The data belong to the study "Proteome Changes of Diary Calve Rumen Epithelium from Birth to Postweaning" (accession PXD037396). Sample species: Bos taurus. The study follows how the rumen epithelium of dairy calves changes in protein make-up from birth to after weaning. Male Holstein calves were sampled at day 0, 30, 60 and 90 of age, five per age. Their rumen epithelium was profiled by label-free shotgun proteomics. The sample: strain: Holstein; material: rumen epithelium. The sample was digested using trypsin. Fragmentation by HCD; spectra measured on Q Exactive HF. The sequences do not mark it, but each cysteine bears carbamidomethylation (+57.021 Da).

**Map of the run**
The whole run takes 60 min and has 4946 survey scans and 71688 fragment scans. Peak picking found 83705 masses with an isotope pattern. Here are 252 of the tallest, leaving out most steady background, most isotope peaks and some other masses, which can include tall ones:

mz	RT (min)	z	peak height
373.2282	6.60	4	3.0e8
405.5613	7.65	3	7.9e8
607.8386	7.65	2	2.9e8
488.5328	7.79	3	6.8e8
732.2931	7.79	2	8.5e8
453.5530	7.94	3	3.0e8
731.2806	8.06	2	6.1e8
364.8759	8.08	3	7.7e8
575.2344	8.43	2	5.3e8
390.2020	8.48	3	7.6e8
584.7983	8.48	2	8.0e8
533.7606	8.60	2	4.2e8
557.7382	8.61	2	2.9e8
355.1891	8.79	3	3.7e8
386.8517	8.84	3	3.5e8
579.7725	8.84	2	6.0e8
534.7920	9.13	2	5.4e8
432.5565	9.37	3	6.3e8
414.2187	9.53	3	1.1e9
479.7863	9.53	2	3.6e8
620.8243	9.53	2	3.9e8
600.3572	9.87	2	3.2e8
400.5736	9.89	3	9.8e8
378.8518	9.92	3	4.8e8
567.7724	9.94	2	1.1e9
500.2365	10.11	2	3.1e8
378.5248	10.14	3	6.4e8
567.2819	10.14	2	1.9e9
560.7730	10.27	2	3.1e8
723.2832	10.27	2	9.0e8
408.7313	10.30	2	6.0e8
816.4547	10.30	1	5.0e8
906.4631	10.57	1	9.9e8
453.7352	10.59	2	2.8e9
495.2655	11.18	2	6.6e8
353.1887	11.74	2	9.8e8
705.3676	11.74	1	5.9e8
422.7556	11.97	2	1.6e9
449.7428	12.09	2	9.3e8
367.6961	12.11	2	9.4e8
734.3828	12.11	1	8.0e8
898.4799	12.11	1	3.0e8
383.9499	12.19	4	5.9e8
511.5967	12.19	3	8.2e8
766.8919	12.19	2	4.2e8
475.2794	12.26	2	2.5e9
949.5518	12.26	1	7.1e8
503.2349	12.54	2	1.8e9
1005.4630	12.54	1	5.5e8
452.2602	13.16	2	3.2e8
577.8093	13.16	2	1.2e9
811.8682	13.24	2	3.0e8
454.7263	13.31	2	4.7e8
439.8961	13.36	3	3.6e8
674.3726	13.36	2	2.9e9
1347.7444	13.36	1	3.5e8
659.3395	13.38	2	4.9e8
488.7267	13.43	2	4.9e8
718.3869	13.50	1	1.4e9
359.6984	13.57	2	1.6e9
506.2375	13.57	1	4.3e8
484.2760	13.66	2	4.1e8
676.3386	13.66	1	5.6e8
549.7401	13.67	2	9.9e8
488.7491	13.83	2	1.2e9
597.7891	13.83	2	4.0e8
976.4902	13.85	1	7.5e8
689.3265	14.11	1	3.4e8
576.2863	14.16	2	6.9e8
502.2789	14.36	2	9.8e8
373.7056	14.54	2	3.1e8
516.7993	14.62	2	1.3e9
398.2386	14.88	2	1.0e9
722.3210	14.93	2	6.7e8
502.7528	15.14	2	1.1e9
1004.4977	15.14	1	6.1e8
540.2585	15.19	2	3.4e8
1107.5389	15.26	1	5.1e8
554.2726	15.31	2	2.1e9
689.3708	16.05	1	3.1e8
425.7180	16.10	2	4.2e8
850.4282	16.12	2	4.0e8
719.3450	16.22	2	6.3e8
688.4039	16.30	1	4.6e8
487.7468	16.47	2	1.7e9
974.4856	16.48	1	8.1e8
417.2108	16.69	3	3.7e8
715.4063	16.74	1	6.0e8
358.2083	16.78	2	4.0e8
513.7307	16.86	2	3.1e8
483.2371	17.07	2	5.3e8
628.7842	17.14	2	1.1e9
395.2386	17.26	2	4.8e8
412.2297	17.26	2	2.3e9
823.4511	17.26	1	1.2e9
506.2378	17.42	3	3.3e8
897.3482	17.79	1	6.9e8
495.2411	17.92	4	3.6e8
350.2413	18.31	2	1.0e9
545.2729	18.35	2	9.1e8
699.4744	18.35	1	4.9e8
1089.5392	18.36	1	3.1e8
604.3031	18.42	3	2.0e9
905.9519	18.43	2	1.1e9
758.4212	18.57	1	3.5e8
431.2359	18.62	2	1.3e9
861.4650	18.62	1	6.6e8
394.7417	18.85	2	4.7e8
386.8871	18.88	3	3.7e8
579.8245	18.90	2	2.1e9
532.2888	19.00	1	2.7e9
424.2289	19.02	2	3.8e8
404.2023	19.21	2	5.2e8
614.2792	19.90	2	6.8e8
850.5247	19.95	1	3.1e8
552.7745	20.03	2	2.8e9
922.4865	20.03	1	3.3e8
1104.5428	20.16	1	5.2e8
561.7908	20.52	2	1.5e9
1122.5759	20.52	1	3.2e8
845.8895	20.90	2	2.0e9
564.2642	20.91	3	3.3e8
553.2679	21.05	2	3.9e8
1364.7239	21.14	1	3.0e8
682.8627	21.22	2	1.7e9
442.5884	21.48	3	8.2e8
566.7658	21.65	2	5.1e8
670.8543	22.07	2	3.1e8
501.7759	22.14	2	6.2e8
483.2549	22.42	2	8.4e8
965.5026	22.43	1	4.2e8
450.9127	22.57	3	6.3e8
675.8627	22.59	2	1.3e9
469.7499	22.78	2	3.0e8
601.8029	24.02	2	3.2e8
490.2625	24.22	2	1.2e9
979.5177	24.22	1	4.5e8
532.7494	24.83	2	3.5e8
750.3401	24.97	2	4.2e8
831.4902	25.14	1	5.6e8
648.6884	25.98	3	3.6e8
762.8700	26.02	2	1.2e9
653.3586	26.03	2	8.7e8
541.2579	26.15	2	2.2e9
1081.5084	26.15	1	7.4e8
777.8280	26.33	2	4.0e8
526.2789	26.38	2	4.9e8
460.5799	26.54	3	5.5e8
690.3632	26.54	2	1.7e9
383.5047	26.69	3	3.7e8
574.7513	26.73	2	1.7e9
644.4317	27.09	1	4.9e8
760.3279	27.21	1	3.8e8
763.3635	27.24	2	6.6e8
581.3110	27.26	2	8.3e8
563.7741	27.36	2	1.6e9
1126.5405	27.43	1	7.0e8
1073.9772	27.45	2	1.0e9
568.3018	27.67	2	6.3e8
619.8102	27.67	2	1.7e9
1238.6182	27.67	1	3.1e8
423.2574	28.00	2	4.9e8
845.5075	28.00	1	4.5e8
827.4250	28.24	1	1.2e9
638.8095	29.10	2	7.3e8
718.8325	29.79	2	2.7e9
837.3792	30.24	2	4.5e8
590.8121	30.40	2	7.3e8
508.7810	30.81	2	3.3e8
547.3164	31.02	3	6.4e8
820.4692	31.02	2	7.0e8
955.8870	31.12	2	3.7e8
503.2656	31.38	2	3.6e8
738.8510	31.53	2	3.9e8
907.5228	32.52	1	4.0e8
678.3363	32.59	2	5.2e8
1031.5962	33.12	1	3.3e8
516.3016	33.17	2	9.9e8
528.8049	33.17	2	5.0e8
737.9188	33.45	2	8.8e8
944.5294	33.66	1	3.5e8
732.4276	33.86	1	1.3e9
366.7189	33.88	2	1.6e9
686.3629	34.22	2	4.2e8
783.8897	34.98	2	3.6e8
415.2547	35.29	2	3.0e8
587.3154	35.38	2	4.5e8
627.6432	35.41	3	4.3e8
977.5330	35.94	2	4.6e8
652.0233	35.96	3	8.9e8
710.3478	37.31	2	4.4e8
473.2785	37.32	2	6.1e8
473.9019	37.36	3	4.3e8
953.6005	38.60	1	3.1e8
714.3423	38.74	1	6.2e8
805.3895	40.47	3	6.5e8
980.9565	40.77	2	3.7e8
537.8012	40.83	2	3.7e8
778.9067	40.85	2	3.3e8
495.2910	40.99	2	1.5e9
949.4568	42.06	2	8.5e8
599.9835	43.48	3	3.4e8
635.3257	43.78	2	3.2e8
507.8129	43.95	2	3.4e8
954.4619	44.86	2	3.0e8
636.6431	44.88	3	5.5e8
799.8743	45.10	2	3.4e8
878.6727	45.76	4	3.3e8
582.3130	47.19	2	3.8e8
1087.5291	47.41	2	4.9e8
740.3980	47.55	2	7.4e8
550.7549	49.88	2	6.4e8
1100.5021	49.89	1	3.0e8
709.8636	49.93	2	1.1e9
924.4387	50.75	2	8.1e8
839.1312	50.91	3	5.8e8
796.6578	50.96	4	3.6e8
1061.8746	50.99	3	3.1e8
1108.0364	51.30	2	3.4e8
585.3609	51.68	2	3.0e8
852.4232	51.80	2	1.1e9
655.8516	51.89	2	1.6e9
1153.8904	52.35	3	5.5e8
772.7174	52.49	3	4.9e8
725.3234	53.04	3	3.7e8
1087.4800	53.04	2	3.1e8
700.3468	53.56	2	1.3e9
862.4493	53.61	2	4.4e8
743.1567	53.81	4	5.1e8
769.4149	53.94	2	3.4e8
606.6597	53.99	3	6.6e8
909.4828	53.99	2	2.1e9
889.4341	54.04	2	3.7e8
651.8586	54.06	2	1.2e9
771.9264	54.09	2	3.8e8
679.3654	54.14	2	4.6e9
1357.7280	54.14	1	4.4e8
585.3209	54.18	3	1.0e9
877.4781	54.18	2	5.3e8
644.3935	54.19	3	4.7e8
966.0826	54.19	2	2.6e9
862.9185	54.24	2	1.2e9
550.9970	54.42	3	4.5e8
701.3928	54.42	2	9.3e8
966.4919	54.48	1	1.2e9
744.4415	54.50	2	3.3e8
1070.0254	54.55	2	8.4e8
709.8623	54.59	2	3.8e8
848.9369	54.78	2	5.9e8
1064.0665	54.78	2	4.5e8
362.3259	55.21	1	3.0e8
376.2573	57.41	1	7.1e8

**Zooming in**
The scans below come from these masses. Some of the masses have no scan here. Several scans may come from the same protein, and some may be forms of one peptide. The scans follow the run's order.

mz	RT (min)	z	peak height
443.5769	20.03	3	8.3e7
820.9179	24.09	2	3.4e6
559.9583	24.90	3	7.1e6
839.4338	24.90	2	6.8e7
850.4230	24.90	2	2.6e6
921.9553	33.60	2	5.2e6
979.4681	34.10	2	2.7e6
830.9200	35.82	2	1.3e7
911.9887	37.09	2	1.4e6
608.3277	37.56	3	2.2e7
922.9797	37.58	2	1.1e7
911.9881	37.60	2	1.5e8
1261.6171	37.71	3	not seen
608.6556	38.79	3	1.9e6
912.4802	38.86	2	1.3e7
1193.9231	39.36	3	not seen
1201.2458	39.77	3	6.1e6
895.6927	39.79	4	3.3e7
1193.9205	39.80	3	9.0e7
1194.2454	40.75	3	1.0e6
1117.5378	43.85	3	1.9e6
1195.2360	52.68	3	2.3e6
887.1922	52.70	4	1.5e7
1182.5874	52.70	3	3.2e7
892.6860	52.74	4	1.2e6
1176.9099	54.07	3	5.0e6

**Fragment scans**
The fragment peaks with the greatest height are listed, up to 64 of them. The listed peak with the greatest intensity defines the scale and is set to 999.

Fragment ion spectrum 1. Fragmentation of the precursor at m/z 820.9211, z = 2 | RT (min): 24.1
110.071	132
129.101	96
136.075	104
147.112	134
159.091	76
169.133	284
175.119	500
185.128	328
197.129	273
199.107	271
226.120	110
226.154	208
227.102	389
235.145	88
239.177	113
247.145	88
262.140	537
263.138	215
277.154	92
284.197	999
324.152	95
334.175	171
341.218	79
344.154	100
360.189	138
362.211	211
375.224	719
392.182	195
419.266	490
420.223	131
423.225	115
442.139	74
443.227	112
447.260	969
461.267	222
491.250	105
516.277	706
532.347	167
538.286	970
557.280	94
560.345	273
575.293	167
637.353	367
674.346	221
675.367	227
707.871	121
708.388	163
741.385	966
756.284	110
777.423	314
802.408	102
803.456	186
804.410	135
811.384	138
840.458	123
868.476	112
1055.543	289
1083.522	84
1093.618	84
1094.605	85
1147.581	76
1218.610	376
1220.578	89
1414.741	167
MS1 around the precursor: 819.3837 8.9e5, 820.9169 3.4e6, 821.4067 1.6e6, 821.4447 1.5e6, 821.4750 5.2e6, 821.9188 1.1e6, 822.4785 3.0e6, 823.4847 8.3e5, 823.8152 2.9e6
Best match: PEPVYTNVPQPGNTK
Chance of being right: 99%
Assigned peaks: y1-H2O+ = 129.10; immonium Y = 136.08; y1+ = 147.11; a2+ = 199.11; b2+ = 227.10; b3+ = 324.15; int(PVY) = 360.19; b4+ = 423.23; y5+ = 516.28; int(PVYTNV) = 674.35; y13++ = 707.87; y7+ = 741.39; y8+ = 840.46; y10+ = 1055.54; y11+ = 1218.61; y13+ = 1414.74

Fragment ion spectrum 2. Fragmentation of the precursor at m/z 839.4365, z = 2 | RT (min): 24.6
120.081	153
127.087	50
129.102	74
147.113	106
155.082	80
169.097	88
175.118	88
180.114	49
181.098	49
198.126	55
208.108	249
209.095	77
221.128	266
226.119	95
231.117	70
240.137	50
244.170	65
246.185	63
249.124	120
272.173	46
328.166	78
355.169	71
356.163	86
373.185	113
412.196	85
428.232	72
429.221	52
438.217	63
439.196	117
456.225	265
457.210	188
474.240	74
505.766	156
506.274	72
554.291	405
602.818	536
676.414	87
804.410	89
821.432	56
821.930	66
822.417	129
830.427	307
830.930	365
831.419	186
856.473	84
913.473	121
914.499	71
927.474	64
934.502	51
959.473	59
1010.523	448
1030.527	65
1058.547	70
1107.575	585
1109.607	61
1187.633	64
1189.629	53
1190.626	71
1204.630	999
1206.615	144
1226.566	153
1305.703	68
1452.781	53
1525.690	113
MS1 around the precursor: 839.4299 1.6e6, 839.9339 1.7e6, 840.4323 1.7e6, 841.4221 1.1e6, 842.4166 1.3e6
Best match: QPFTPPPGPEQQQVK
Chance of being right: 99%
Assigned peaks: immonium F = 120.08; int(PG-CO) = 127.09; y1-H2O+ = 129.10; y1+ = 147.11; int(PG) = 155.08; a2+ = 198.13; b2-H2O+ = 208.11; b2-NH3+ = 209.10; int(FT-CO) = 221.13; b2+ = 226.12; y2+ = 246.19; int(FT) = 249.12; b3-NH3+ = 356.16; b3+ = 373.19; b4-H2O+ = 456.23; b4-NH3+ = 457.21; b4+ = 474.24; y9++ = 505.77; y10++ = 554.29; y11++ = 602.82; b8-H2O+ = 804.41; b8+ = 822.42; precursor-H2O++ = 830.43; precursor-NH3++ = 830.93; y8+ = 913.47; y9+ = 1010.52; y10+ = 1107.58; y11+ = 1204.63

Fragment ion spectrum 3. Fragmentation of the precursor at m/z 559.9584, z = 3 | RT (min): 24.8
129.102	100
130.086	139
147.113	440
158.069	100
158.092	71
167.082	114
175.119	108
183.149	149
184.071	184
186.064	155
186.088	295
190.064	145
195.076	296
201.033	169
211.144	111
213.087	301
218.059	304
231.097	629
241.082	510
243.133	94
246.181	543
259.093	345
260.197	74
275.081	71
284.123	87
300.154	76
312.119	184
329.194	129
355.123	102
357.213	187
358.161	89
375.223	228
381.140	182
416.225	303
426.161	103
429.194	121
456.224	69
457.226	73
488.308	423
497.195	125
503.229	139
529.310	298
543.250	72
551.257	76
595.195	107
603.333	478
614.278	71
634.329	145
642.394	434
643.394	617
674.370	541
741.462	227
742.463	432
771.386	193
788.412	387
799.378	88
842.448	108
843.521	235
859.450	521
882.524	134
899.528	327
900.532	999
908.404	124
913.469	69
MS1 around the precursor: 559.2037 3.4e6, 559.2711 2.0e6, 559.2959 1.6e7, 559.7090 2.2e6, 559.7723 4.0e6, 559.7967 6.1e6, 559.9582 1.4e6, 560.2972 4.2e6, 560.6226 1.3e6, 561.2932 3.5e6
The same neutral mass as scan 2, at another charge and at about the same time. Recurring here: that scan's y1+, y2+ and y8+.
Best match: QPFTPPPGPEQQQVK
Chance of being right: 60%
Other contenders: other, probability 40%
Assigned peaks: y1-H2O+ = 129.10; y1-NH3+ = 130.09; y1+ = 147.11; y2+ = 246.18; y3-NH3+ = 357.21; b4-H2O+ = 456.22; y8+ = 913.47
Probably co-isolated: GCGTVLLSGPR (2+), giving y1+ = 175.12; b2+ = 218.06; b3+ = 275.08; y3+ = 329.19; y4+ = 416.23; y5+ = 529.31; y6+ = 642.39; y7+ = 741.46; y9+ = 899.53

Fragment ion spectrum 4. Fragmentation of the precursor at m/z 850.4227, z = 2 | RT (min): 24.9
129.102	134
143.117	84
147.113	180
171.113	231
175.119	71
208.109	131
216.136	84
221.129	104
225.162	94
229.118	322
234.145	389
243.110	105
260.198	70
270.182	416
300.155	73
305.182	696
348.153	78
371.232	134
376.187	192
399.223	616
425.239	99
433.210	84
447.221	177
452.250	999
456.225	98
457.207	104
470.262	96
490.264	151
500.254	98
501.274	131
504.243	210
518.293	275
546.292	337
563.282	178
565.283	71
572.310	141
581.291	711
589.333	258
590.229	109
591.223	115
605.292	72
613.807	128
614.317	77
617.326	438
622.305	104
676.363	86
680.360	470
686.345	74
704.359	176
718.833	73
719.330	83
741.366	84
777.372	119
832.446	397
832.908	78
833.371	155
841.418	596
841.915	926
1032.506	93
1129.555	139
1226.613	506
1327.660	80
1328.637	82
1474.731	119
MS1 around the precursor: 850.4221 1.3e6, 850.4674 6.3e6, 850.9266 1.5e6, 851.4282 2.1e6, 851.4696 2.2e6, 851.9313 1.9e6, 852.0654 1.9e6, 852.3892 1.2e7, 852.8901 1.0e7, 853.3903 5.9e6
Best match: QPFTPPPGPEQQQVK with a sodium ion in place of a proton (+21.982 Da); the site is not settled
Chance of being right: 40%
Other contenders: other, probability 60%
Assigned peaks: y1-H2O+ = 129.10; y1+ = 147.11; b2-H2O+ = 208.11; b4-H2O+ = 456.23; b4-NH3+ = 457.21; y10++ = 565.28; y11-NH3++ = 605.29; y11++ = 613.81; precursor-H2O++ = 841.42; precursor-NH3++ = 841.92; y9+ = 1032.51; y10+ = 1129.56; y11+ = 1226.61; y12+ = 1327.66; y13+ = 1474.73

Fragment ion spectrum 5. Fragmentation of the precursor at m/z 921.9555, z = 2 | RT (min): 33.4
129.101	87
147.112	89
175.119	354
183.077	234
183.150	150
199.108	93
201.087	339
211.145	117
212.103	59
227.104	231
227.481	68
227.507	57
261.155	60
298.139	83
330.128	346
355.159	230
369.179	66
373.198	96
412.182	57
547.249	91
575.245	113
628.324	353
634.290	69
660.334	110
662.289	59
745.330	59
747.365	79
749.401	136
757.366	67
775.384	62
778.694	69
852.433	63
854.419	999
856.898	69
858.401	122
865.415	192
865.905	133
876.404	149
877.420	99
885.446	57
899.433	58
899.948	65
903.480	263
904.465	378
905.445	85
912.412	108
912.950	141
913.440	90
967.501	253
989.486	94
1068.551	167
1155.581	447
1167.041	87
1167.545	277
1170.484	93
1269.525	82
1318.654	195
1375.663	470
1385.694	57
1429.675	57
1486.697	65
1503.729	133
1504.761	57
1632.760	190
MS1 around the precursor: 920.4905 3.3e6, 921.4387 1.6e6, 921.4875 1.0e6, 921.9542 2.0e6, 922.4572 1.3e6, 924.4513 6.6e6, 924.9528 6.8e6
Best match: IPEQGYSTLPEPCPVR
Chance of being right: 99%
Assigned peaks: y1+ = 175.12; a2+ = 183.15; int(PE-CO) = 199.11; b2+ = 211.15; int(PE) = 227.10; int(PEQ) = 355.16; int(PEQG) = 412.18; int(PEQGY) = 575.25; y5+ = 628.32; y6+ = 757.37; y7+ = 854.42; y15-NH3++ = 856.90; b8-H2O+ = 858.40; y15++ = 865.42; b8+ = 876.40; precursor-H2O++ = 912.95; precursor-NH3++ = 913.44; y8+ = 967.50; b9+ = 989.49; y9+ = 1068.55; y10+ = 1155.58; y11+ = 1318.65; y12+ = 1375.66; y13-NH3+ = 1486.70; y13+ = 1503.73; y14+ = 1632.76

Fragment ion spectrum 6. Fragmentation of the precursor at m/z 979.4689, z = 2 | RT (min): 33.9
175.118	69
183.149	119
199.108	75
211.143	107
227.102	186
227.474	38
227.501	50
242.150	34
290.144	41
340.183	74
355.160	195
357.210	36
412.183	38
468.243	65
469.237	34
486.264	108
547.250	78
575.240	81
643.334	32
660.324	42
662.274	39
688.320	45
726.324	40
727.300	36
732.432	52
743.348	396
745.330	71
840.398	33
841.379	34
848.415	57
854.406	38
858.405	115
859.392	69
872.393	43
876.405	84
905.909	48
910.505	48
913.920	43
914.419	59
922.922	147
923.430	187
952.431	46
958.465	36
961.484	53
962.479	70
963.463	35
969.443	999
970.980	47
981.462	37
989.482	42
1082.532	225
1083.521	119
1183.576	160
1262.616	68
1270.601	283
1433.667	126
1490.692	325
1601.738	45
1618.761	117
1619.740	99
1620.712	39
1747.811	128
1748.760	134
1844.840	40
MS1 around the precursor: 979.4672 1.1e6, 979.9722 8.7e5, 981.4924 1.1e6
Against scan 5, the neutral mass is about 115.03 Da heavier. The peaks in common include that scan's b2+, b8+ and b9+. Shifted by that mass: scan 5's y1+ to 290.14 (y2+ here), y5+ to 743.35 (y6+ here), y6+ to 872.39 (y7+ here), y7+ to 969.44 (y8+ here), y8+ to 1082.53 (y9+ here).
Best match: IPEQGYSTLPEPCPVRD
Chance of being right: 99%
Assigned peaks: a2+ = 183.15; int(PE-CO) = 199.11; b2+ = 211.14; int(PE) = 227.10; y2+ = 290.14; b3+ = 340.18; int(PEQ) = 355.16; int(PEQG) = 412.18; b4+ = 468.24; y4-NH3+ = 469.24; y4+ = 486.26; int(PEQGY) = 575.24; int(PEQGYS) = 662.27; b6+ = 688.32; y6-NH3+ = 726.32; y6+ = 743.35; a8+ = 848.42; b8-H2O+ = 858.41; b8-NH3+ = 859.39; y7+ = 872.39; b8+ = 876.41; y16-H2O++ = 913.92; y16-NH3++ = 914.42; y16++ = 922.92; y16++ iso1 = 923.43; y8+ = 969.44; b9+ = 989.48; y9+ = 1082.53; y10+ = 1183.58; y11+ = 1270.60; y12+ = 1433.67; y13+ = 1490.69; y14-NH3+ = 1601.74; y14+ = 1618.76; y15+ = 1747.81; y16+ = 1844.84

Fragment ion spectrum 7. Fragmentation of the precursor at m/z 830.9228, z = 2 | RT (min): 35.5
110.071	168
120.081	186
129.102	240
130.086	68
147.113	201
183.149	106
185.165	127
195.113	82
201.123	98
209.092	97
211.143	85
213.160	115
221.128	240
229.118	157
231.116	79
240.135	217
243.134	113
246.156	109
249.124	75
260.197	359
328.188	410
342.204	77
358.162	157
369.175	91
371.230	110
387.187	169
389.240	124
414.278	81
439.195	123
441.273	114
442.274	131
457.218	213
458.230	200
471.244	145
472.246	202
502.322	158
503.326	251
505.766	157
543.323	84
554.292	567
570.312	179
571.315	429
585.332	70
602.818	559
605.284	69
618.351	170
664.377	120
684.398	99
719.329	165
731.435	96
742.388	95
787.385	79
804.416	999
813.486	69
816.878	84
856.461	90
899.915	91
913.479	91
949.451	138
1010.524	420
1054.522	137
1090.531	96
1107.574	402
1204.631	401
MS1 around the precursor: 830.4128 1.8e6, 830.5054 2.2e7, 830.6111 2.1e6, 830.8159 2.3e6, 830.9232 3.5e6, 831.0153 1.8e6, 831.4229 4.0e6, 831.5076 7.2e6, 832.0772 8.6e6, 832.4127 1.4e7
Relative to scan 2, this peptide measures about 17.03 Da lighter. Shared peaks include scan 2's y1+, y8+, y9+, y9++, y10+, y10++, y11+ and y11++. Shifted by that mass: that scan's b2+ to 209.09.
Best match: [Gln->pyro-Glu]-QPFTPPPGPEQQQVK
Chance of being right: 99%
Assigned peaks: immonium F = 120.08; y1-H2O+ = 129.10; y1-NH3+ = 130.09; y1+ = 147.11; b2+ = 209.09; b4-H2O+ = 439.20; y9++ = 505.77; y10++ = 554.29; y11++ = 602.82; y8+ = 913.48; y9+ = 1010.52; y10+ = 1107.57; y11+ = 1204.63

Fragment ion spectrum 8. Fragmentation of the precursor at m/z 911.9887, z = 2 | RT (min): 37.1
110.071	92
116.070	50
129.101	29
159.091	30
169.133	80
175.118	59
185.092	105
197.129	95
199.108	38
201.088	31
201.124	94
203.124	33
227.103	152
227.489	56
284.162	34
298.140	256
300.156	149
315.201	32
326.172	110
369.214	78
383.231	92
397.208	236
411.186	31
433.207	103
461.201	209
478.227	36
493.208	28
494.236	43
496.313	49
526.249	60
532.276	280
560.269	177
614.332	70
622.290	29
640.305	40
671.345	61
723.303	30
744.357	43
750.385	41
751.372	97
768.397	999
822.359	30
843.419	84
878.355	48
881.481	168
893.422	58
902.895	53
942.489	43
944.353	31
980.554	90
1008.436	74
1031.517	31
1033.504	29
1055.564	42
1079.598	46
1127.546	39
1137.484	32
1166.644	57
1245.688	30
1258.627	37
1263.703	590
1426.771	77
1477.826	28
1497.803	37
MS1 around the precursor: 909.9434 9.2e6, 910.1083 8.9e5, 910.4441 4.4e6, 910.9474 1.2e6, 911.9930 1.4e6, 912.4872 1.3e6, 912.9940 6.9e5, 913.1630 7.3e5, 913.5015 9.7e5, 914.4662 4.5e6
Best match: VPEAYPSVVIPGPNQQK
Chance of being right: 99%
Assigned peaks: y1-H2O+ = 129.10; a2+ = 169.13; int(PS) = 185.09; b2+ = 197.13; int(PE-CO) = 199.11; int(EA) = 201.09; int(PE) = 227.10; int(PSV) = 284.16; int(PEA) = 298.14; b3+ = 326.17; a4+ = 369.21; b4+ = 397.21; int(PEAY) = 461.20; int(PGPNQ) = 494.24; int(PSVVI) = 496.31; a5+ = 532.28; b5+ = 560.27; y5+ = 614.33; int(PGPNQQ) = 622.29; y6+ = 671.35; b7+ = 744.36; y7-NH3+ = 751.37; y7+ = 768.40; b8+ = 843.42; y8+ = 881.48; b9+ = 942.49; y9+ = 980.55; b10+ = 1055.56; y11+ = 1166.64; y12-H2O+ = 1245.69; y12+ = 1263.70; y13+ = 1426.77; y14+ = 1497.80

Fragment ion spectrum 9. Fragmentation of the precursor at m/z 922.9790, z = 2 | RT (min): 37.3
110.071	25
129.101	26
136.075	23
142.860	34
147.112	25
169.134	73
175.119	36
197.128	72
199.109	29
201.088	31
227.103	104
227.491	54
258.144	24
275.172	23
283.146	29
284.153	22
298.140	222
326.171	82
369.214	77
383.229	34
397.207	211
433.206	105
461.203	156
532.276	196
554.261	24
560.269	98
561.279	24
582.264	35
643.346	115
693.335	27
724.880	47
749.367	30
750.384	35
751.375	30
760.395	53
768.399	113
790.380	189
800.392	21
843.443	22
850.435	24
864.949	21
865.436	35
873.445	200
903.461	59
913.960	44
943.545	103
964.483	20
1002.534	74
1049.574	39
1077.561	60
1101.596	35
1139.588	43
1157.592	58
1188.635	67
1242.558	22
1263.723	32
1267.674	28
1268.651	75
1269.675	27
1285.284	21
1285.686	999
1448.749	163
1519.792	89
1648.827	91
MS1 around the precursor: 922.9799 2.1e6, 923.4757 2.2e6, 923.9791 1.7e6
Best match: no confident match

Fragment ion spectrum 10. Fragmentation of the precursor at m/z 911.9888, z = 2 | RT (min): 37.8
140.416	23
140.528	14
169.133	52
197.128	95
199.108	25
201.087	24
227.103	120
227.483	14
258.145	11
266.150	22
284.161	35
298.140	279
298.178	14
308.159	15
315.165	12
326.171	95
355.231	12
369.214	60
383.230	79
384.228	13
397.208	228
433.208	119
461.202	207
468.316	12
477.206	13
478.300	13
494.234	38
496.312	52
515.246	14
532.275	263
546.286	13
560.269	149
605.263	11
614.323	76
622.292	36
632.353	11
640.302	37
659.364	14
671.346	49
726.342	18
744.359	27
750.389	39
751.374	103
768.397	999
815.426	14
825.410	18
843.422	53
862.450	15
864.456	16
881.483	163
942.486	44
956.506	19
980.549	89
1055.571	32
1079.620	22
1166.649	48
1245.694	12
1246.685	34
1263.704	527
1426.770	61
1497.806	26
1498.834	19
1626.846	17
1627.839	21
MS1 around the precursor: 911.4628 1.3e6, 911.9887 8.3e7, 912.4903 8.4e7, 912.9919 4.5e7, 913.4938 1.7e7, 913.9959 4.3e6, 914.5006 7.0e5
The same precursor as scan 8. Recurring here: scan 8's y6+, y7+, y8+, y9+, y11+, y12+, y13+ and y14+.
Best match: VPEAYPSVVIPGPNQQK
Chance of being right: 99%
Assigned peaks: a2+ = 169.13; b2+ = 197.13; int(PE-CO) = 199.11; int(EA) = 201.09; int(PE) = 227.10; y2-NH3+ = 258.15; int(PSV-H2O) = 266.15; int(PSV) = 284.16; int(PEA) = 298.14; a3+ = 298.18; b3-H2O+ = 308.16; b3+ = 326.17; a4+ = 369.21; int(PSVV) = 383.23; b4+ = 397.21; int(PEAY) = 461.20; int(PGPNQ) = 494.23; int(PSVVI) = 496.31; a5+ = 532.28; b5+ = 560.27; y5+ = 614.32; int(PGPNQQ) = 622.29; y12++ = 632.35; y6+ = 671.35; b7-H2O+ = 726.34; b7+ = 744.36; y7-NH3+ = 751.37; y7+ = 768.40; a8+ = 815.43; b8-H2O+ = 825.41; b8+ = 843.42; y16++ = 862.45; y8-NH3+ = 864.46; y8+ = 881.48; b9+ = 942.49; y9+ = 980.55; b10+ = 1055.57; y10+ = 1079.62; y11+ = 1166.65; y12-H2O+ = 1245.69; y12-NH3+ = 1246.69; y12+ = 1263.70; y13+ = 1426.77; y14+ = 1497.81; y15+ = 1626.85; y15+ iso1 = 1627.84

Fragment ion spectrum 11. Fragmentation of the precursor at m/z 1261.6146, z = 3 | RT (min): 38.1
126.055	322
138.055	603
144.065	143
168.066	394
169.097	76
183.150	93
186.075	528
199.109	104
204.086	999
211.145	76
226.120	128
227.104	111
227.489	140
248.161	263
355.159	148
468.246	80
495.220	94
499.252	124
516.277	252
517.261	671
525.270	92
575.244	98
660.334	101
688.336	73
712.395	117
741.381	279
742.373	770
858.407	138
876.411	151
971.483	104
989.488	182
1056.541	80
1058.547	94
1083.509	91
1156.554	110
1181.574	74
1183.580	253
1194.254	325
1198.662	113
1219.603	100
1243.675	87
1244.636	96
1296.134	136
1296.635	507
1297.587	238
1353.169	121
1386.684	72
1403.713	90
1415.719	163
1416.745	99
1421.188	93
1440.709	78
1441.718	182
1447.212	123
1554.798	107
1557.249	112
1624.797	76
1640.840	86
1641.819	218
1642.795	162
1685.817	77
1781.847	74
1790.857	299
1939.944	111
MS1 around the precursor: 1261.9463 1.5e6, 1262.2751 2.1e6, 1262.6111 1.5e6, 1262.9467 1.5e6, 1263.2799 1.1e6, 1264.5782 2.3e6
Best match: unknown

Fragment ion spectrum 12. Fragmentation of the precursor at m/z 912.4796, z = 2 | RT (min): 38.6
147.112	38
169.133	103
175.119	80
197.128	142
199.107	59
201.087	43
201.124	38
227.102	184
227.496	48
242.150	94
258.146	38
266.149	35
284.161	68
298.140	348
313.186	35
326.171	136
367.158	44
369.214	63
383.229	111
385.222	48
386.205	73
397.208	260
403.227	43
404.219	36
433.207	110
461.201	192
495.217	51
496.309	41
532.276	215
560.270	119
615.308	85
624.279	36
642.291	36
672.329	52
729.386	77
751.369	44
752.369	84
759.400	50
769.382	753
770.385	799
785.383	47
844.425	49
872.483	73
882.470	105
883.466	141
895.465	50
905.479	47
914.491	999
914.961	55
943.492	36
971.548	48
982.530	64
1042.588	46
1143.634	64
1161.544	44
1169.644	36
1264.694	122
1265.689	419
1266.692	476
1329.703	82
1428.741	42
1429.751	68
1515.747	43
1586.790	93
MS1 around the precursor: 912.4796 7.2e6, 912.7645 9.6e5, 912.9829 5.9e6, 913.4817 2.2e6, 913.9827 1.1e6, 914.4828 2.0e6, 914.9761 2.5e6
Relative to scan 10, this peptide measures about 0.98 Da heavier. The peaks in common include that scan's b2+, b3+, b4+ and b5+. Moved by the same mass: that scan's y5+ to 615.31, y6+ to 672.33, y7+ to 769.38, y8+ to 882.47, y12+ to 1264.69.
Best match: VPEAYPSVVIPGPN[Deamidated]QQK
Chance of being right: 95%
Assigned peaks: y1+ = 147.11; a2+ = 169.13; b2+ = 197.13; y2-NH3+ = 258.15; int(PSV-H2O) = 266.15; int(PSV) = 284.16; int(PEA) = 298.14; b3+ = 326.17; int(PGPN[Deamidated]) = 367.16; a4+ = 369.21; int(PSVV) = 383.23; y3-NH3+ = 386.21; b4+ = 397.21; y3+ = 403.23; int(PEAY) = 461.20; int(PGPN[Deamidated]Q) = 495.22; int(PSVVI) = 496.31; a5+ = 532.28; b5+ = 560.27; y5+ = 615.31; y6+ = 672.33; y7+ = 769.38; y8+ = 882.47; y12+ = 1264.69

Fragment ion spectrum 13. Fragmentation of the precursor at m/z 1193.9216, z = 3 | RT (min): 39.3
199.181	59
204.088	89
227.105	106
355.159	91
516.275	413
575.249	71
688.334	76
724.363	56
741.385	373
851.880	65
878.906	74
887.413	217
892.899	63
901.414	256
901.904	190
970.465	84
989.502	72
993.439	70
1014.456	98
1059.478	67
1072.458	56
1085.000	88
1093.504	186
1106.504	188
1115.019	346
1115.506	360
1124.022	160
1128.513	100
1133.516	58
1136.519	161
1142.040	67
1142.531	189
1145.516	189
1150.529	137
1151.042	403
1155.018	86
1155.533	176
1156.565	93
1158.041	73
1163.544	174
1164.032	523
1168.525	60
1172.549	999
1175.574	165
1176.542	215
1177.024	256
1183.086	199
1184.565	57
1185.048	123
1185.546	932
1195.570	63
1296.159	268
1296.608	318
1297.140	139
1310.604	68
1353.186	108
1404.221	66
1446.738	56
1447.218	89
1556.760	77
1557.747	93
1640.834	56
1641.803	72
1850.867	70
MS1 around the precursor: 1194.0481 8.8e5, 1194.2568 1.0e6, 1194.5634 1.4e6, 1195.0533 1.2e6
Best match: IPEQGYSTLPEPCPVRDPEPVYTNVPQPGNTK
Chance of being right: 60%
Other contenders: other, probability 40%
Assigned peaks: y5+ = 516.28; int(PEQGY) = 575.25; b6+ = 688.33; y7-NH3+ = 724.36; y7+ = 741.39; b17++ = 970.47; b9+ = 989.50; y21++ = 1183.09; y26++ = 1446.74; y28++ = 1556.76; y15+ = 1640.83

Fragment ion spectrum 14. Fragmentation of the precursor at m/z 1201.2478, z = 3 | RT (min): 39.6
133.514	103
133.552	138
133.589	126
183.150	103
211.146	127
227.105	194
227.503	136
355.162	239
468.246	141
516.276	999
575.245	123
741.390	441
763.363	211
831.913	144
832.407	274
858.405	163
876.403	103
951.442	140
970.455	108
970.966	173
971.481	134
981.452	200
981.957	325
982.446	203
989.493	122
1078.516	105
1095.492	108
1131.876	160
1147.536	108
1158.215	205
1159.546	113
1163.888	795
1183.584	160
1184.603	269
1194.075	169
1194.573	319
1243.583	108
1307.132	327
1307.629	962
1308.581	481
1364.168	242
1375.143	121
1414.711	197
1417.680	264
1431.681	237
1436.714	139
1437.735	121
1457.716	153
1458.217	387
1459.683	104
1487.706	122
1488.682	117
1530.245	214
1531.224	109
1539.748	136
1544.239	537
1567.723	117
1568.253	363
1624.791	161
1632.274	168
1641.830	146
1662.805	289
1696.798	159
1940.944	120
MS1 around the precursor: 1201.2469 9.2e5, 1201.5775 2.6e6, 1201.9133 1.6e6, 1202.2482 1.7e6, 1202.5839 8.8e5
Best match: IPEQGYSTLPEPCPVRDPEPVYTNVPQPGNTK and a sodium ion in place of a proton (+21.982 Da), position not fixed by the fragments
Chance of being right: 40%
Other contenders: other, probability 60%
Assigned peaks: a2+ = 183.15; b2+ = 211.15; int(PEQ) = 355.16; b4+ = 468.25; y5+ = 516.28; int(PEQGY) = 575.25; y7+ = 741.39; y15++ = 831.91; y15++ iso1 = 832.41; b8-H2O+ = 858.41; b8+ = 876.40; b17++ = 970.46; b9-H2O+ = 971.48; b9+ = 989.49; y21++ = 1194.08; y21++ iso1 = 1194.57; y23++ = 1307.13; y23++ iso1 = 1307.63; y13+ = 1414.71; y26++ = 1457.72; y26++ iso1 = 1458.22; y27-H2O++ = 1530.25; y28++ = 1567.72; y15+ = 1662.81

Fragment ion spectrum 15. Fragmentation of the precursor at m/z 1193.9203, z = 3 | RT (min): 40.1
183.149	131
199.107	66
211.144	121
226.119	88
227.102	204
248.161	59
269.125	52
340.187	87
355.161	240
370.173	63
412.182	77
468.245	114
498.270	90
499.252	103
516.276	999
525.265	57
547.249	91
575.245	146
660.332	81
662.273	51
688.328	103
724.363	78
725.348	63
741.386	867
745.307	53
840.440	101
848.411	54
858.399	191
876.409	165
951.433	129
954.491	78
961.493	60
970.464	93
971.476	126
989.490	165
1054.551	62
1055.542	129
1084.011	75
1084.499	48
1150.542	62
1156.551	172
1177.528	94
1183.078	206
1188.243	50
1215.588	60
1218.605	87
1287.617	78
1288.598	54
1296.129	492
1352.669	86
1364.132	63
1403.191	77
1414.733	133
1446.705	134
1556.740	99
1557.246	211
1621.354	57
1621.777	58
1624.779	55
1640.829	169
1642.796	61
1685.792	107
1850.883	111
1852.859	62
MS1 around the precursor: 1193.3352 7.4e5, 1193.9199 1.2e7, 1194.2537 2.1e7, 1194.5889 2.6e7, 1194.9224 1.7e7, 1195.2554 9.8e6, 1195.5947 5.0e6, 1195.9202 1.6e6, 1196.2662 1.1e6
Against scan 6, the neutral mass is about 1621.82 Da heavier. Recurring here: that scan's b2+, b3+, b4+, b6+, b8+ and b9+.
Best match: IPEQGYSTLPEPCPVRDPEPVYTNVPQPGNTK
Chance of being right: 98%
Assigned peaks: a2+ = 183.15; int(PE-CO) = 199.11; b2+ = 211.14; int(PQ) = 226.12; int(PE) = 227.10; y2+ = 248.16; int(PGN) = 269.13; b3+ = 340.19; int(PEQ) = 355.16; int(PGNT) = 370.17; int(PEQG) = 412.18; b4+ = 468.25; y5-H2O+ = 498.27; y5-NH3+ = 499.25; y5+ = 516.28; b5+ = 525.27; int(PEQGY) = 575.25; a6+ = 660.33; int(PEQGYS) = 662.27; b6+ = 688.33; y7-NH3+ = 724.36; y7+ = 741.39; a8+ = 848.41; b8-H2O+ = 858.40; b8+ = 876.41; y9+ = 954.49; a9+ = 961.49; b17++ = 970.46; b9-H2O+ = 971.48; b9+ = 989.49; y19++ = 1054.55; y10+ = 1055.54; y21++ = 1183.08; precursor-NH3+++ = 1188.24; b11+ = 1215.59; y11+ = 1218.61; y23-NH3++ = 1287.62; y23++ = 1296.13; y24++ = 1352.67; y25++ = 1403.19; y13+ = 1414.73; y26++ = 1446.71; y28++ = 1556.74; y28++ iso1 = 1557.25; y15+ = 1640.83

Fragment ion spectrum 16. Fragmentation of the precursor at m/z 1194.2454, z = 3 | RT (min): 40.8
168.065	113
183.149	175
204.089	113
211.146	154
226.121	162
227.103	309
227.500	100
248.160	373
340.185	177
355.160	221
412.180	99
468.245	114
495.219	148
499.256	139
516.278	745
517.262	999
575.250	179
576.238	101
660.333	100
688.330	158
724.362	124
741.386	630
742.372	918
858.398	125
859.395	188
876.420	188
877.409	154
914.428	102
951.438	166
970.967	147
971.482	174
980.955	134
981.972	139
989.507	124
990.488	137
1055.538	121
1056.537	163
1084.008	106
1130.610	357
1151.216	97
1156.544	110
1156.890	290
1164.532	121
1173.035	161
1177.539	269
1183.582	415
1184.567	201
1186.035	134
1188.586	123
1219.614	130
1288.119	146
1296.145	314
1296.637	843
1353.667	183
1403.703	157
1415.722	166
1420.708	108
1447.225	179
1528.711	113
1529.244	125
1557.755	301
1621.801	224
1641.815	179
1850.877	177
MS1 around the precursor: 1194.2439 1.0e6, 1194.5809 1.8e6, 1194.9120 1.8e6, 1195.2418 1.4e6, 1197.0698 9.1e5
Relative to scan 15, the neutral mass is about 0.98 Da heavier. Shared peaks include scan 15's b2+, b3+, b4+, b6+, b8+, b9+ and y2+. Moved by the same mass: scan 15's y5+ to 517.26, y7+ to 742.37, y10+ to 1056.54, y13+ to 1415.72, y15+ to 1641.82.
Best match: IPEQGYSTLPEPCPVRDPEPVYTNVPQPGN[Deamidated]TK
Chance of being right: 80%
Other contenders: IPEQGYSTLPEPCPVRDPEPVYTN[Deamidated]VPQPGNTK, probability 15%
Assigned peaks (best match): a2+ = 183.15; b2+ = 211.15; int(PQ) = 226.12; int(PE) = 227.10; y2+ = 248.16; b3+ = 340.19; int(PEQ) = 355.16; b4+ = 468.25; int(PQPGN[Deamidated]) = 495.22; y5-H2O+ = 499.26; y5+ = 517.26; int(PEQGY) = 575.25; a6+ = 660.33; b6+ = 688.33; y7-H2O+ = 724.36; y7+ = 742.37; b8-H2O+ = 858.40; b8-NH3+ = 859.40; b8+ = 876.42; b9-H2O+ = 971.48; b9+ = 989.51; y10+ = 1056.54; y21++ = 1183.58; precursor-NH3+++ = 1188.59; y11+ = 1219.61; y23-NH3++ = 1288.12; y23++ = 1296.64; y25++ = 1403.70; y13+ = 1415.72; y26++ = 1447.23; y27++ = 1528.71; y15+ = 1641.82

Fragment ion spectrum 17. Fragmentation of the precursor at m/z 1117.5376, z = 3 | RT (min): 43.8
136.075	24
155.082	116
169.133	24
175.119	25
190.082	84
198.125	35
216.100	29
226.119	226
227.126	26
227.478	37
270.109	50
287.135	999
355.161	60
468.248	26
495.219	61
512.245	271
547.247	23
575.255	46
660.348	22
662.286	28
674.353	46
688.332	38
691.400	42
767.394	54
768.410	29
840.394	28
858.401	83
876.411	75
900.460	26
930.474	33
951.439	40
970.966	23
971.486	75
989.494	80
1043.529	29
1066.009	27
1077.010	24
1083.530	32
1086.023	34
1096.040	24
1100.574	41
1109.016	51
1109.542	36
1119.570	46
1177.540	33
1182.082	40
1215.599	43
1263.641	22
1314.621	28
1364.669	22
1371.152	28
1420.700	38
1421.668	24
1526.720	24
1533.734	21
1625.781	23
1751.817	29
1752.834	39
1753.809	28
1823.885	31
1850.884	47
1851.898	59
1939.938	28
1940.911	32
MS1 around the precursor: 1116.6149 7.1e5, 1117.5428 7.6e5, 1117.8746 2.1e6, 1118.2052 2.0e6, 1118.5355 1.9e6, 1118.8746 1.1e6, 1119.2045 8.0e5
Relative to scan 15, the neutral mass is about 229.15 Da lighter. The peaks in common include that scan's b4+, b6+, b8+, b9+ and b11+. Moved by the same mass: that scan's y5+ to 287.14 (y3+ here), y7+ to 512.25 (y5+ here).
Best match: IPEQGYSTLPEPCPVRDPEPVYTNVPQPGN
Chance of being right: 90%
Assigned peaks: immonium Y = 136.08; int(PG) = 155.08; y2+ = 190.08; int(PQ-CO) = 198.13; int(TN) = 216.10; int(PQ) = 226.12; y3-NH3+ = 270.11; y3+ = 287.14; int(PEQ) = 355.16; b4+ = 468.25; y5-NH3+ = 495.22; y5+ = 512.25; int(PVYTNV) = 674.35; b6+ = 688.33; b8-H2O+ = 858.40; b8+ = 876.41; b9-H2O+ = 971.49; b9+ = 989.49; b19++ = 1083.53; b11+ = 1215.60; y12+ = 1314.62; y14+ = 1526.72; b17+ = 1939.94

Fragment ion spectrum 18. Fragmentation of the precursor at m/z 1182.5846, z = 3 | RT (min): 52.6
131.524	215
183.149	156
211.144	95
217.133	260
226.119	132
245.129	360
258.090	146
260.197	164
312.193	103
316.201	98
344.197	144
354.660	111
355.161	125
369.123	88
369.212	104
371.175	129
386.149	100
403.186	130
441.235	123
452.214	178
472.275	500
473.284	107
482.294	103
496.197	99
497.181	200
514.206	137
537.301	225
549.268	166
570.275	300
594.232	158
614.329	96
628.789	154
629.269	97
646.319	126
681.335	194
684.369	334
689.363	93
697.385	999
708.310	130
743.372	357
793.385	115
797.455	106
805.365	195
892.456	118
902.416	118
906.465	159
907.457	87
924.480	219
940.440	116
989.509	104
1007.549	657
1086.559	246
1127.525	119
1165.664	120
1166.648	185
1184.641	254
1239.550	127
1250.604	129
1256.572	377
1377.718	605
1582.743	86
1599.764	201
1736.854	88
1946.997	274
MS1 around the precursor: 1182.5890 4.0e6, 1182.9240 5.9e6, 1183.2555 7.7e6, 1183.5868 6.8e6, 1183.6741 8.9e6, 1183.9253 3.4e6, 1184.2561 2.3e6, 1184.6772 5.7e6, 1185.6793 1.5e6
Best match: QPCQPPPPPQEPFVPITEEPCLPNVPQPDIK
Chance of being right: 99%
Assigned peaks: int(PI-CO) = 183.15; int(PI) = 211.14; int(PF-CO) = 217.13; b2+ = 226.12; int(PF) = 245.13; int(PC) = 258.09; y2+ = 260.20; int(PIT) = 312.19; int(PFV) = 344.20; int(PQE) = 355.16; b3-NH3+ = 369.12; int(PCL) = 371.18; b3+ = 386.15; int(PITE) = 441.24; int(PPQE) = 452.21; y4+ = 472.28; b4-H2O+ = 496.20; b4-NH3+ = 497.18; b4+ = 514.21; int(PPPQE) = 549.27; int(PITEE) = 570.28; b5-NH3+ = 594.23; int(PPPPPQ) = 614.33; int(PPPPQE) = 646.32; int(PCLPNV) = 681.34; y12++ = 689.36; y6+ = 697.39; b6+ = 708.31; b7+ = 805.37; b8+ = 902.42; y9+ = 1007.55; b10+ = 1127.53; b11-NH3+ = 1239.55; b11+ = 1256.57; y12+ = 1377.72; b14-NH3+ = 1582.74; b14+ = 1599.76; y15+ = 1736.85; y17+ = 1947.00

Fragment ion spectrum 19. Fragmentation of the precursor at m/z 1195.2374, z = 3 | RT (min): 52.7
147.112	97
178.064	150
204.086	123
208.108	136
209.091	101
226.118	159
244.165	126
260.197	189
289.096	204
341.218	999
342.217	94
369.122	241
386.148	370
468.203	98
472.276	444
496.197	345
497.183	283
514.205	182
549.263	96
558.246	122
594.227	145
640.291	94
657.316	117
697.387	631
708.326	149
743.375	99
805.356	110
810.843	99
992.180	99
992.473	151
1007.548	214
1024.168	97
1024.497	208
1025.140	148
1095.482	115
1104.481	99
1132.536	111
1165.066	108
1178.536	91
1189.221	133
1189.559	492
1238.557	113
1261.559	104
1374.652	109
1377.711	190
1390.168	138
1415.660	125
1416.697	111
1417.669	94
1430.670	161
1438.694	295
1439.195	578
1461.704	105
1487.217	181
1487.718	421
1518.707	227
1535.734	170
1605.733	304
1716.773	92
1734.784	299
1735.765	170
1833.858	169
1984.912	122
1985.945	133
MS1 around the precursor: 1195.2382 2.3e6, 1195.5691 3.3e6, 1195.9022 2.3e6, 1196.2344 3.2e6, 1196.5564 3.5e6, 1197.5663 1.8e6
Best match: QPCQPPPPPQEPFVPITEEPCLPNVPQPDIK plus a potassium ion in place of a proton (+37.956 Da), site not determined
Chance of being right: 40%
Other contenders: other, probability 60%
Assigned peaks: y1+ = 147.11; b2-H2O+ = 208.11; b2-NH3+ = 209.09; b2+ = 226.12; y2+ = 260.20; int(CQ) = 289.10; b3-NH3+ = 369.12; b3+ = 386.15; y4+ = 472.28; b4-H2O+ = 496.20; b4-NH3+ = 497.18; b4+ = 514.21; b5-NH3+ = 594.23; y6+ = 697.39; b7+ = 805.36; y9+ = 1007.55; precursor-H2O+++ = 1189.22; precursor-NH3+++ = 1189.56; y12+ = 1377.71; y24++ = 1390.17; y25++ = 1438.69; y25++ iso1 = 1439.20; y26++ = 1487.22; y26++ iso1 = 1487.72; y27++ = 1535.73; b15-H2O+ = 1716.77; b15+ = 1734.78

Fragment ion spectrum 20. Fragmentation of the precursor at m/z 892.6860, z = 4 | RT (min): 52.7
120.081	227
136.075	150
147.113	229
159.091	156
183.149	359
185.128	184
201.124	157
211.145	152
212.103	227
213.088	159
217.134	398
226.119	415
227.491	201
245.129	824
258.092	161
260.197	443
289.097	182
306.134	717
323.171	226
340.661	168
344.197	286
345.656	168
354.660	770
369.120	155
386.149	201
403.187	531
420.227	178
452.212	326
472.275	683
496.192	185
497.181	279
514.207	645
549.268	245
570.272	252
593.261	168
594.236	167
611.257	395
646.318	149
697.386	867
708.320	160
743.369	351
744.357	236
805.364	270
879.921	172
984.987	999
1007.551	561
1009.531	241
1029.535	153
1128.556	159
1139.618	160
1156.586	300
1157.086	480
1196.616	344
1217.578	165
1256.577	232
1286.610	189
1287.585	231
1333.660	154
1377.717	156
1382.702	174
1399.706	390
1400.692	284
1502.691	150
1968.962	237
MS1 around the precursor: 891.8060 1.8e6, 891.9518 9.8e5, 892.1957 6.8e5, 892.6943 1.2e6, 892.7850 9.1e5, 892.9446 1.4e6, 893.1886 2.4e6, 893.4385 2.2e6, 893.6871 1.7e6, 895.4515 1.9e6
Against scan 18, the neutral mass is about 21.98 Da heavier. The peaks in common include that scan's b4+, b7+, b11+, y2+, y4+, y6+, y9+ and y12+. Moved by the same mass: that scan's y17+ to 1968.96.
Best match: QPCQPPPPPQEPFVPITEEPCLPNVPQPDIK and a sodium ion in place of a proton (+21.982 Da), position not fixed by the fragments
Chance of being right: 85%
Other contenders: other, probability 15%
Assigned peaks: immonium F = 120.08; y1+ = 147.11; int(PI-CO) = 183.15; int(PI) = 211.15; int(PN) = 212.10; int(PD) = 213.09; int(PF-CO) = 217.13; b2+ = 226.12; int(PF) = 245.13; int(PC) = 258.09; y2+ = 260.20; int(CQ) = 289.10; int(QPP) = 323.17; int(PFV) = 344.20; b3-NH3+ = 369.12; b3+ = 386.15; int(PPQE) = 452.21; y4+ = 472.28; b4-H2O+ = 496.19; b4-NH3+ = 497.18; b4+ = 514.21; int(PPPQE) = 549.27; b5-NH3+ = 594.24; b5+ = 611.26; int(PPPPQE) = 646.32; y6+ = 697.39; b7+ = 805.36; y15++ = 879.92; y17++ = 984.99; y9+ = 1007.55; y20++ = 1156.59; y20++ iso1 = 1157.09; b11+ = 1256.58; y23++ = 1333.66; y12+ = 1377.72; y17+ = 1968.96

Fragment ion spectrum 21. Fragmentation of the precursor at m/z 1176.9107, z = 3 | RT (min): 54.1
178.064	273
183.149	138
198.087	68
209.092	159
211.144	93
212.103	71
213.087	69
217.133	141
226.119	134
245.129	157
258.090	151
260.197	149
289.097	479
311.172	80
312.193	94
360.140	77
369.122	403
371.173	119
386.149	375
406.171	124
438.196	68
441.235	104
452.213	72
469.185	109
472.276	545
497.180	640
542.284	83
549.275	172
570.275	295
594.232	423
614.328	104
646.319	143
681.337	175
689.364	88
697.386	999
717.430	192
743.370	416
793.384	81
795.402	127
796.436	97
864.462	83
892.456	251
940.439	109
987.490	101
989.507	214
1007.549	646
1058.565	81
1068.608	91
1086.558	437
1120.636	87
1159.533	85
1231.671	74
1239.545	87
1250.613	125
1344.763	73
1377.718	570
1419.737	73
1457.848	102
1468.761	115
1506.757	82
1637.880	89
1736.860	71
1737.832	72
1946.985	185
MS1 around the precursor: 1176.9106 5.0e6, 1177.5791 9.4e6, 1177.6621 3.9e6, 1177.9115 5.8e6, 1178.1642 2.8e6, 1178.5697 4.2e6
Compared with scan 18, the neutral mass is about 17.02 Da lighter. The peaks in common include that scan's y2+, y4+, y6+, y9+, y12+, y12++, y15+ and y17+. Shifted by that mass: that scan's b2+ to 209.09, b3+ to 369.12, b4+ to 497.18, b11+ to 1239.55.
Best match: [Gln->pyro-Glu]-QPCQPPPPPQEPFVPITEEPCLPNVPQPDIK
Chance of being right: 99%
Assigned peaks: int(PI-CO) = 183.15; b2+ = 209.09; int(PI) = 211.14; int(PN) = 212.10; int(PD) = 213.09; int(PF-CO) = 217.13; int(QP) = 226.12; int(PF) = 245.13; int(PC) = 258.09; y2+ = 260.20; int(CQ) = 289.10; int(PNV) = 311.17; int(PIT) = 312.19; int(TEE) = 360.14; b3+ = 369.12; int(PCL) = 371.17; int(PCQ) = 386.15; int(PQPD) = 438.20; int(PITE) = 441.24; int(PPQE) = 452.21; a4+ = 469.19; y4+ = 472.28; b4+ = 497.18; int(PITEE) = 570.28; b5+ = 594.23; int(PPPPPQ) = 614.33; int(PPPPQE) = 646.32; int(PCLPNV) = 681.34; y12++ = 689.36; y6+ = 697.39; y9+ = 1007.55; y10+ = 1120.64; b11+ = 1239.55; y12+ = 1377.72; y13+ = 1506.76; y15+ = 1736.86; y17+ = 1946.99

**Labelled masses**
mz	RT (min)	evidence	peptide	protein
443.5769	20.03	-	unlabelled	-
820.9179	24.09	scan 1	PEPVYTNVPQPGNTK	Uncharacterized protein (A0A3Q1LK53)
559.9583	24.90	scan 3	QPFTPPPGPEQQQVK (uncertain)	Uncharacterized protein (A0A3Q1LK53), if the peptide is right
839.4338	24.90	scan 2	QPFTPPPGPEQQQVK	Uncharacterized protein (A0A3Q1LK53)
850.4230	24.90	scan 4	QPFTPPPGPEQQQVK with a sodium ion in place of a proton (+21.982 Da) (unlocalised) (only a guess)	Uncharacterized protein (A0A3Q1LK53), if the peptide is right
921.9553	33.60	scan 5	IPEQGYSTLPEPCPVR	Uncharacterized protein (A0A3Q1LK53)
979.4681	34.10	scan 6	IPEQGYSTLPEPCPVRD	Uncharacterized protein (A0A3Q1LK53)
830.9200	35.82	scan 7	[Gln->pyro-Glu]-QPFTPPPGPEQQQVK	Uncharacterized protein (A0A3Q1LK53)
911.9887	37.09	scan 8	VPEAYPSVVIPGPNQQK	Uncharacterized protein (A0A3Q1LK53)
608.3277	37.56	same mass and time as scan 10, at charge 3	VPEAYPSVVIPGPNQQK	Uncharacterized protein (A0A3Q1LK53)
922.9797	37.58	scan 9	unlabelled	-
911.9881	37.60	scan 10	VPEAYPSVVIPGPNQQK	Uncharacterized protein (A0A3Q1LK53)
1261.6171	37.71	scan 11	unlabelled	-
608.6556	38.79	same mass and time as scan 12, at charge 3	VPEAYPSVVIPGPN[Deamidated]QQK	Uncharacterized protein (A0A3Q1LK53)
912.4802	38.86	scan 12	VPEAYPSVVIPGPN[Deamidated]QQK	Uncharacterized protein (A0A3Q1LK53)
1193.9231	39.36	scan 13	IPEQGYSTLPEPCPVRDPEPVYTNVPQPGNTK (uncertain)	Uncharacterized protein (A0A3Q1LK53), if the peptide is right
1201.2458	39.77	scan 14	IPEQGYSTLPEPCPVRDPEPVYTNVPQPGNTK plus a sodium ion in place of a proton (+21.982 Da), site not determined (only a guess)	Uncharacterized protein (A0A3Q1LK53), if the peptide is right
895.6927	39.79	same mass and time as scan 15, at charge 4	IPEQGYSTLPEPCPVRDPEPVYTNVPQPGNTK	Uncharacterized protein (A0A3Q1LK53)
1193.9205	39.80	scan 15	IPEQGYSTLPEPCPVRDPEPVYTNVPQPGNTK	Uncharacterized protein (A0A3Q1LK53)
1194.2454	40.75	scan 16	IPEQGYSTLPEPCPVRDPEPVYTNVPQPGN[Deamidated]TK (site uncertain)	Uncharacterized protein (A0A3Q1LK53)
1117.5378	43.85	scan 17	IPEQGYSTLPEPCPVRDPEPVYTNVPQPGN	Uncharacterized protein (A0A3Q1LK53)
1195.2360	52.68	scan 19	QPCQPPPPPQEPFVPITEEPCLPNVPQPDIK with a potassium ion in place of a proton (+37.956 Da) (unlocalised) (only a guess)	Uncharacterized protein (A0A3Q1LK53), if the peptide is right
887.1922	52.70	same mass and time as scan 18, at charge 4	QPCQPPPPPQEPFVPITEEPCLPNVPQPDIK	Uncharacterized protein (A0A3Q1LK53)
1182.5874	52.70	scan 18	QPCQPPPPPQEPFVPITEEPCLPNVPQPDIK	Uncharacterized protein (A0A3Q1LK53)
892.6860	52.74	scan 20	QPCQPPPPPQEPFVPITEEPCLPNVPQPDIK and a sodium ion in place of a proton (+21.982 Da), position not fixed by the fragments	Uncharacterized protein (A0A3Q1LK53)
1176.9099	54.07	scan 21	[Gln->pyro-Glu]-QPCQPPPPPQEPFVPITEEPCLPNVPQPDIK	Uncharacterized protein (A0A3Q1LK53)

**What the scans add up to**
- Scans 1, 2, 5, 6, 7, 8, 10, 12, 15, 16, 17, 18, 20 and 21: 8 peptides of Uncharacterized protein (LOC783113, A0A3Q1LK53). These scans cover residues 8-102 of its 106 residues. Scans 3, 4, 13, 14 and 19 may belong here too.